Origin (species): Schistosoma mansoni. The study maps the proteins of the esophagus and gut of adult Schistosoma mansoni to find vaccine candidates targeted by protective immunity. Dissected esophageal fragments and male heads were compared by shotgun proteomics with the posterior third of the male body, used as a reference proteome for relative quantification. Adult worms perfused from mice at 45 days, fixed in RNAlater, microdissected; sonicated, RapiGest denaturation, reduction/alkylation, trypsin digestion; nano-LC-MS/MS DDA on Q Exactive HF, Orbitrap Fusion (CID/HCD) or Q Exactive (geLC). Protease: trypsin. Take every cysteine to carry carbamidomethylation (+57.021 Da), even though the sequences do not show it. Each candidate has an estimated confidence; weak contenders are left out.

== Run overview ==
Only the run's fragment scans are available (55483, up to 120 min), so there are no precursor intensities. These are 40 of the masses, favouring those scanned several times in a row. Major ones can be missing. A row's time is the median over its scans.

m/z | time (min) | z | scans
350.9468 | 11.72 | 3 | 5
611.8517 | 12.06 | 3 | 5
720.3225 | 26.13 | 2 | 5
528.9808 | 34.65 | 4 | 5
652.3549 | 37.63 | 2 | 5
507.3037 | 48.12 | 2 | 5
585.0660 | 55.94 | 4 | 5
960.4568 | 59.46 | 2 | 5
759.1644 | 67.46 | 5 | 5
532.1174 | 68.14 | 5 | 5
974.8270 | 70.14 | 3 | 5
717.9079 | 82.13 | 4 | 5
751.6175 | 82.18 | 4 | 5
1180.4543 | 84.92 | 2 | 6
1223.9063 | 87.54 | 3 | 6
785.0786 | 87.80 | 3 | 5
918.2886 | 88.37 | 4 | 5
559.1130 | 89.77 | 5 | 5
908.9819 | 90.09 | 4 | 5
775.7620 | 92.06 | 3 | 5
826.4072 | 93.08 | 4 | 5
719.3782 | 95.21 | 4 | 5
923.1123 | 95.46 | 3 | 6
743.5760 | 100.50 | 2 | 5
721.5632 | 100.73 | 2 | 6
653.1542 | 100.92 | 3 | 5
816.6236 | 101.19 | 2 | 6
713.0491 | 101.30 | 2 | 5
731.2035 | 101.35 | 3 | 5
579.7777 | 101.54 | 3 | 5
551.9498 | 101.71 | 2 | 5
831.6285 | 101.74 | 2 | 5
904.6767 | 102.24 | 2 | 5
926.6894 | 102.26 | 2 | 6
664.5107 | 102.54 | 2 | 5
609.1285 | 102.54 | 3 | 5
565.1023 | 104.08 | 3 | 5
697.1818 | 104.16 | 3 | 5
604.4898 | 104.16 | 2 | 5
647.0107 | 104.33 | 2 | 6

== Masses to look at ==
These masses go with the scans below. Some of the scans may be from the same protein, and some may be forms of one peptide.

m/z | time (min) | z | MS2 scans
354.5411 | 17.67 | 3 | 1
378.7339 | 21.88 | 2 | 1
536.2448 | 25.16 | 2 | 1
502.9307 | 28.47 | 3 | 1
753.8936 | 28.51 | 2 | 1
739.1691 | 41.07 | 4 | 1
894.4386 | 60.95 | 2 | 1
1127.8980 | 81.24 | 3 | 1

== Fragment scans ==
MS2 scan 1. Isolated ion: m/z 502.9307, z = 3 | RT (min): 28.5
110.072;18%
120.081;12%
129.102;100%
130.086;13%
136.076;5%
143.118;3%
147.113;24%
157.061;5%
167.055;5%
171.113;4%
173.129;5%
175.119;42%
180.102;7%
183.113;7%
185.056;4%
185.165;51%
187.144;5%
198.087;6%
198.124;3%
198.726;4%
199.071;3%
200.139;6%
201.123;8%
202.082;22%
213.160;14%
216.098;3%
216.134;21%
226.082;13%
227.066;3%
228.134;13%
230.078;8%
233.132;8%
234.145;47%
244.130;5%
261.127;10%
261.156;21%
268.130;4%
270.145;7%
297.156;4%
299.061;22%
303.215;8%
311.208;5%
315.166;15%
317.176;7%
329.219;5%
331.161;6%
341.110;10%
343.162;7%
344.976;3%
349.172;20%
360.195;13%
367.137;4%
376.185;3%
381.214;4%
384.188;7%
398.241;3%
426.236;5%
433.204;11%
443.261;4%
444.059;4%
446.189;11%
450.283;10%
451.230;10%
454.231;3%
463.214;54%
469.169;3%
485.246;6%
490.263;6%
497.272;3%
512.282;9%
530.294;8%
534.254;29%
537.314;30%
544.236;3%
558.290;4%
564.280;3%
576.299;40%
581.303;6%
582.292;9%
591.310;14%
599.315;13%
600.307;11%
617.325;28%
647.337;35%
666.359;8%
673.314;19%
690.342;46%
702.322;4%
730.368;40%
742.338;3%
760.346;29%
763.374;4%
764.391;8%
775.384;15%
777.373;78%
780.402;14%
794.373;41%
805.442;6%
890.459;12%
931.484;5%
Peak annotations: y1-H2O (129.102); y1-NH3 (130.086); y1 (147.113); b2-H2O (198.124); b2 (216.134); y2 (234.145); int(INS-H2O) (297.156); b3-H2O (311.208); int(INS) (315.166); b3 (329.219); y3-H2O (331.161); int(LND) (343.162); y3 (349.172); b4-NH3 (426.236); b4 (443.261); y4-NH3 (446.189); y4 (463.214); b5-H2O (512.282); b5 (530.294); y5-H2O (558.290); y5 (576.299); b6-H2O (599.315); b6 (617.325); y6-NH3 (673.314); y6 (690.342); y7-NH3 (760.346); y7 (777.373); y8 (890.459); b9 (931.484)
Sequence: SKINSSLSNLNDSK
Confidence: 0.99
Protein: Acetyltransferase component of pyruvate dehydrogenase complex (A0A5K4EZ50)

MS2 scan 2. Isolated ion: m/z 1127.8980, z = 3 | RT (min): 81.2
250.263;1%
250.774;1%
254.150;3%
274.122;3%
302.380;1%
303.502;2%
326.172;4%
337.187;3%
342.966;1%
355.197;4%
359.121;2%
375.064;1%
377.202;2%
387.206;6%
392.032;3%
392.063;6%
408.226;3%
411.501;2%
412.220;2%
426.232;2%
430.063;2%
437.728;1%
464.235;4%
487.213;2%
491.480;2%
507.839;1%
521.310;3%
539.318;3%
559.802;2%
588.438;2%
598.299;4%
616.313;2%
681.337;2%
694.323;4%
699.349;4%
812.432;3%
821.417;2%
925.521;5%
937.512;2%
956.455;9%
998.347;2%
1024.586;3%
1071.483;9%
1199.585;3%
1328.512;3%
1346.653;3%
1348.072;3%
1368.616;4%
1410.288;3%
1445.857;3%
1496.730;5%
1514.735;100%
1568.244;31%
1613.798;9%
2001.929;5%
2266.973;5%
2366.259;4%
Peak annotations: int(PVG) (254.150); int(LC) (274.122); b3 (326.172); int(PVGT) (355.197); int(QDD) (359.121); y3 (377.202); int(LCI) (387.206); int(PVGTA) (426.232); y4 (464.235); int(PVGTAL) (539.318); y6 (694.323); y8 (956.455); y9 (1071.483); y10 (1199.585); y11 (1346.653); y13-H2O (1496.730); y13 (1514.735); y14 (1613.798); y18 (2001.929)
Sequence: DIPVGTALCIIVQDDSAVPAFKDYVTESTEK
Confidence: 0.90
Protein: Acetyltransferase component of pyruvate dehydrogenase complex (A0A5K4EZ50)

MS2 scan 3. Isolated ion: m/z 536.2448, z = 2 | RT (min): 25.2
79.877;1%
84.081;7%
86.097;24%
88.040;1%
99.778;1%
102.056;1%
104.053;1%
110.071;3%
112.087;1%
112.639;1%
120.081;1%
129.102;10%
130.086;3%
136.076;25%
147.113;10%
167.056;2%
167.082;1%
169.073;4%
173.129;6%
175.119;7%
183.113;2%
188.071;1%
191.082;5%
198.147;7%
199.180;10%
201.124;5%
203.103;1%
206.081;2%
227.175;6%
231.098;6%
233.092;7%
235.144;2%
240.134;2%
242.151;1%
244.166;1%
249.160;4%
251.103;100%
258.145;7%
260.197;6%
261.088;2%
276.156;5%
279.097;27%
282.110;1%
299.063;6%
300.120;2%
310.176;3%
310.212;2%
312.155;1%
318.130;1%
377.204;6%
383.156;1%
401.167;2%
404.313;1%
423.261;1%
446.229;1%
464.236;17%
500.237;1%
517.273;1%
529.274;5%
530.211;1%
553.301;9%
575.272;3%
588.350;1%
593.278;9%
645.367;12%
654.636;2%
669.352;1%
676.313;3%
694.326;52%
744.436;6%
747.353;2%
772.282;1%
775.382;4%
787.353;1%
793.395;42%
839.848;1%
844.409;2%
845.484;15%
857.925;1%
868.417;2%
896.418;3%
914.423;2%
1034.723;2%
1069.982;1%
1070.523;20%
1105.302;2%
Compared with scan 2, this peptide measures about 2310.20 Da lighter. The peaks in common include scan 2's y3, y4 and y6.
Peak annotations: immonium K-NH3 (84.081); a1 (88.040); immonium E (102.056); y1-H2O (129.102); y1-NH3 (130.086); immonium Y (136.076); y1 (147.113); int(VT-CO) (173.129); int(VT-H2O) (183.113); int(VT) (201.124); int(TE-CO) (203.103); int(TE) (231.098); a2 (251.103); y2-H2O (258.145); b2-H2O (261.088); y2 (276.156); b2 (279.097); int(TES-H2O) (300.120); int(TES) (318.130); y3 (377.204); y4-H2O (446.229); y4 (464.236); y5-H2O (575.272); y5 (593.278); y6-H2O (676.313); y6 (694.326); y7-H2O (775.382); y7 (793.395)
Sequence: DYVTESTEK
Confidence: 0.99
Protein: Acetyltransferase component of pyruvate dehydrogenase complex (A0A5K4EZ50)

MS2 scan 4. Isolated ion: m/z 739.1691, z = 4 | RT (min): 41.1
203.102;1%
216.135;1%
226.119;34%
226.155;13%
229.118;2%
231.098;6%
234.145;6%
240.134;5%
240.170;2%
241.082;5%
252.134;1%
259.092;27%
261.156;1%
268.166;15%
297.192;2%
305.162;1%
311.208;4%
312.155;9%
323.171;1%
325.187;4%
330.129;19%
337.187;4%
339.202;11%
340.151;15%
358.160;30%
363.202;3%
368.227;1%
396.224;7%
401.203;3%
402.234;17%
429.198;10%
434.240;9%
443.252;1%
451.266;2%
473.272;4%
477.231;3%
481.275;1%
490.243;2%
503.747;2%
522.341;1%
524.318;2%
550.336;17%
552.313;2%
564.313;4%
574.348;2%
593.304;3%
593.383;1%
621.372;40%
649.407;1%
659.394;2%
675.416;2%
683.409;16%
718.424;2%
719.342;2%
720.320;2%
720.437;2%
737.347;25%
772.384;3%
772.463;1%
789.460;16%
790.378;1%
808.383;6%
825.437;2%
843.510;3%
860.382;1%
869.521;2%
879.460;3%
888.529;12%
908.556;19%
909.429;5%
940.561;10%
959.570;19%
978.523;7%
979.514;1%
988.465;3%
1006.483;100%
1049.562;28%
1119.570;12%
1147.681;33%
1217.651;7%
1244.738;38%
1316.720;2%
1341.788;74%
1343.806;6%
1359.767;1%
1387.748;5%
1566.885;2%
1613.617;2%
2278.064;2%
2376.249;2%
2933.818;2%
Peak annotations: y2-H2O (216.135); y2 (234.145); int(APA) (240.134); int(VAP) (268.166); int(APK) (297.192); int(PQP) (323.171); int(PQV) (325.187); b3 (330.129); int(PPAA) (337.187); int(VAPA) (339.202); int(EEV-H2O) (340.151); int(EEV) (358.160); int(PPPA) (363.202); int(AAPK) (368.227); int(PQVA) (396.224); a4 (401.203); y4 (402.234); b4 (429.198); int(PPPAA) (434.240); int(PKPQ) (451.266); y5 (473.272); int(PKPQV) (550.336); int(PQVAPA) (564.313); y12^2 (574.348); int(PKPQVA) (621.372); y7 (683.409); b8 (879.460); y9 (908.556); b9 (978.523); b20-NH3^2 (979.514); b10 (1049.562); y12 (1147.681); b12 (1217.651); y13 (1244.738); b13 (1316.720); y14 (1341.788); a14 (1359.767); b14 (1387.748)
Sequence: AEEVPKPQVAPAVAPQPPPAAPKPIAPASK
Confidence: 0.99
Protein: Acetyltransferase component of pyruvate dehydrogenase complex (A0A5K4EZ50)

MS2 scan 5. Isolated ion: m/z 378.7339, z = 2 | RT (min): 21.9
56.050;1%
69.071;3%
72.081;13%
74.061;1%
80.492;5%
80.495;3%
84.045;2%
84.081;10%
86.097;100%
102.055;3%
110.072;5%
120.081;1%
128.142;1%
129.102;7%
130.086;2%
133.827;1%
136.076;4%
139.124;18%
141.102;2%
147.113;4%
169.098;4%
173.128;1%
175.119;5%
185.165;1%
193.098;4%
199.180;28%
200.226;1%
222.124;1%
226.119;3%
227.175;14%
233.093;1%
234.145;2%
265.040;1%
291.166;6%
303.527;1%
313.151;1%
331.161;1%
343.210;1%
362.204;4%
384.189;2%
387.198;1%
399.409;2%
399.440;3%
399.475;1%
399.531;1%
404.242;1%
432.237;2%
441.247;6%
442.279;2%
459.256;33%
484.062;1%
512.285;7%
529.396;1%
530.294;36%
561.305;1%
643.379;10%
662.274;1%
Peak annotations: immonium K-NH3 (84.081); immonium L/I (86.097); y1-H2O (129.102); y1-NH3 (130.086); int(AP-CO) (141.102); y1 (147.113); int(AP) (169.098); a2 (199.180); int(PAG) (226.119); b2 (227.175); y2 (234.145); y3 (291.166); int(PAGS) (313.151); y4 (362.204); y5-H2O (441.247); y5 (459.256); y6-H2O (512.285); y6 (530.294); y7 (643.379)
Sequence: ILAPAGSK
Confidence: 0.99
Protein: Acetyltransferase component of pyruvate dehydrogenase complex (A0A5K4EZ50)

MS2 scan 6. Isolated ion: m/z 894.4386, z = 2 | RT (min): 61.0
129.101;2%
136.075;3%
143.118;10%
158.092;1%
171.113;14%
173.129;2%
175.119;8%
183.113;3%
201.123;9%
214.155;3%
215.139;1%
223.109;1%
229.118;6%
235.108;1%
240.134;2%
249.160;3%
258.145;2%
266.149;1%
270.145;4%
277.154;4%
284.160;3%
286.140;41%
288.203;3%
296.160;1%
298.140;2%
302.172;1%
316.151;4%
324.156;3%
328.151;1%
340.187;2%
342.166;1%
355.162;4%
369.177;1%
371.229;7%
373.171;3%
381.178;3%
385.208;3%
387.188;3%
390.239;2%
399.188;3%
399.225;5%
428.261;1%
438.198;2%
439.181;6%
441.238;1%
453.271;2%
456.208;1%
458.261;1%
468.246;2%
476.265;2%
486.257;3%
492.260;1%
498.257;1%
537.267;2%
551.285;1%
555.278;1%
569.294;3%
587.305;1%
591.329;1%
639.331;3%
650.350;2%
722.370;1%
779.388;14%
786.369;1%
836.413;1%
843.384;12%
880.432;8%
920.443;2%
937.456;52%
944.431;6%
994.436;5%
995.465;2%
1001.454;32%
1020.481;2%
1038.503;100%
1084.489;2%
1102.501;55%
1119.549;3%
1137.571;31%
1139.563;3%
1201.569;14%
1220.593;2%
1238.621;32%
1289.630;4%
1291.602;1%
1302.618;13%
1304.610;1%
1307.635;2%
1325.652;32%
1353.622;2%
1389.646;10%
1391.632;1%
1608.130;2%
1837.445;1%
Peak annotations: immonium Y (136.075); a2 (143.118); y1-NH3 (158.092); b2 (171.113); y1 (175.119); a3 (258.145); int(LST-H2O) (284.160); b3 (286.140); y2 (288.203); int(DLS-H2O) (298.140); int(LST) (302.172); int(DLS) (316.151); a4 (371.229); b4 (399.225); a5 (458.261); b5-H2O (468.246); y4 (476.265); b5 (486.257); b6-H2O (569.294); b6 (587.305); y5 (639.331); y7-CH4SO (779.388); y6 (786.369); y7 (843.384); y8-CH4SO (880.432); y9-CH4SO (937.456); y8 (944.431); y9 (1001.454); y10-CH4SO (1038.503); y10-H2O (1084.489); y10 (1102.501); y11-CH4SO (1137.571); y11 (1201.569); y12-CH4SO (1238.621); y12 (1302.618); y13-CH4SO (1325.652); y13 (1389.646)
Sequence: GLDLSTVTGTGM[Oxidation]YGMIR
Confidence: 0.95
Protein: Acetyltransferase component of pyruvate dehydrogenase complex (A0A5K4EZ50)

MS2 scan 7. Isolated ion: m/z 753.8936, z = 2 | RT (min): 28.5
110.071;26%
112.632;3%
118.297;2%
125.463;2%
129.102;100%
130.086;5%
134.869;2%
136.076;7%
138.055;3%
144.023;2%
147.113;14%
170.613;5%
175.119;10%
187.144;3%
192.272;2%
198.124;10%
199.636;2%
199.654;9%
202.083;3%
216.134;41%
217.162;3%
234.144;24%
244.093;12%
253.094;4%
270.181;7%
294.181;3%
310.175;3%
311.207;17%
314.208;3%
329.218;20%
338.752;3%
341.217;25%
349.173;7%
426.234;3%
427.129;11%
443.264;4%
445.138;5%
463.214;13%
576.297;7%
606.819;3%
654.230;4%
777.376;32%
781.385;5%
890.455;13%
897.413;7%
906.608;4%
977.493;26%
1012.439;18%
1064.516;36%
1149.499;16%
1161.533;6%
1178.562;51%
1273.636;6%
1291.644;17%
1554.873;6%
The same neutral mass as scan 1, in a different charge state and at about the same time. Shared peaks include scan 1's b4, y1, y2, y3, y4, y5, y7 and y8.
Peak annotations: y1-H2O (129.102); y1-NH3 (130.086); y1 (147.113); b2-H2O (198.124); int(NS) (202.083); b2 (216.134); y2 (234.144); b3-H2O (311.207); b3 (329.218); y3 (349.173); b4-NH3 (426.234); b4 (443.264); y4 (463.214); y5 (576.297); y7 (777.376); y8 (890.455); y9 (977.493); y10 (1064.516); y11-NH3 (1161.533); y11 (1178.562); b12 (1273.636); y12 (1291.644)
Sequence: SKINSSLSNLNDSK
Confidence: 0.99
Protein: Acetyltransferase component of pyruvate dehydrogenase complex (A0A5K4EZ50)

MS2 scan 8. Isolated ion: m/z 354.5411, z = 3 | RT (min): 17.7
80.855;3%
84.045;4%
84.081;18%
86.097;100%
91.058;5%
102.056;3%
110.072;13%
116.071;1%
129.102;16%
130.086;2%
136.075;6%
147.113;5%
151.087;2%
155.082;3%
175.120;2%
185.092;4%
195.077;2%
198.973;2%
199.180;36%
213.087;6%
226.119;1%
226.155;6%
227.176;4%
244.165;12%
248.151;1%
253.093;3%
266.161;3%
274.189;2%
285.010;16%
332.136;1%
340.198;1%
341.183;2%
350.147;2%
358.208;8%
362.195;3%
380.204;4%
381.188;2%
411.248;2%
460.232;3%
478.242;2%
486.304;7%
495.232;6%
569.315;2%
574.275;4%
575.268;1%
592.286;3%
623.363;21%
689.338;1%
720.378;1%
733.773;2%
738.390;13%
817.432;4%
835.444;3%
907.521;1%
Peak annotations: immonium K-NH3 (84.081); immonium L/I (86.097); immonium H (110.072); y1-H2O (129.102); y1-NH3 (130.086); y1 (147.113); int(PD-CO) (185.092); a2 (199.180); int(PD) (213.087); y2-H2O (226.155); b2 (227.176); y2 (244.165); int(DH) (253.093); int(HK) (266.161); y3-H2O (340.198); y3-NH3 (341.183); int(PDH) (350.147); y3 (358.208); int(HKN) (380.204); int(DHK) (381.188); int(PDHK) (478.242); y4 (486.304); int(DHKN) (495.232); int(PDHKN) (592.286); y5 (623.363); int(PDHKNP) (689.338); y6-H2O (720.378); y6 (738.390); y7-H2O (817.432); y7 (835.444)
Sequence: LLPDHKNPK
Confidence: 0.99
Protein: Acetyltransferase component of pyruvate dehydrogenase complex (A0A5K4EZ50)

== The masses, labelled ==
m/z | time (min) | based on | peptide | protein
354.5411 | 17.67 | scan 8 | LLPDHKNPK | Acetyltransferase component of pyruvate dehydrogenase complex (A0A5K4EZ50)
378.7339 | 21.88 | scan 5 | ILAPAGSK | Acetyltransferase component of pyruvate dehydrogenase complex (A0A5K4EZ50)
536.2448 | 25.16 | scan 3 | DYVTESTEK | Acetyltransferase component of pyruvate dehydrogenase complex (A0A5K4EZ50)
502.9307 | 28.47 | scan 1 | SKINSSLSNLNDSK | Acetyltransferase component of pyruvate dehydrogenase complex (A0A5K4EZ50)
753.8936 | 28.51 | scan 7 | SKINSSLSNLNDSK | Acetyltransferase component of pyruvate dehydrogenase complex (A0A5K4EZ50)
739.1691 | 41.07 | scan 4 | AEEVPKPQVAPAVAPQPPPAAPKPIAPASK | Acetyltransferase component of pyruvate dehydrogenase complex (A0A5K4EZ50)
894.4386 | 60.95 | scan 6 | GLDLSTVTGTGM[Oxidation]YGMIR | Acetyltransferase component of pyruvate dehydrogenase complex (A0A5K4EZ50)
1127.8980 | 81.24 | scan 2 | DIPVGTALCIIVQDDSAVPAFKDYVTESTEK | Acetyltransferase component of pyruvate dehydrogenase complex (A0A5K4EZ50)

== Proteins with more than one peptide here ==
- Scans 1, 2, 3, 4, 5, 6, 7 and 8: 7 peptides of Acetyltransferase component of pyruvate dehydrogenase complex (A0A5K4EZ50). These scans cover residues 122-160, 166-195, 217-233, 302-315 and 446-454 of its 497 residues.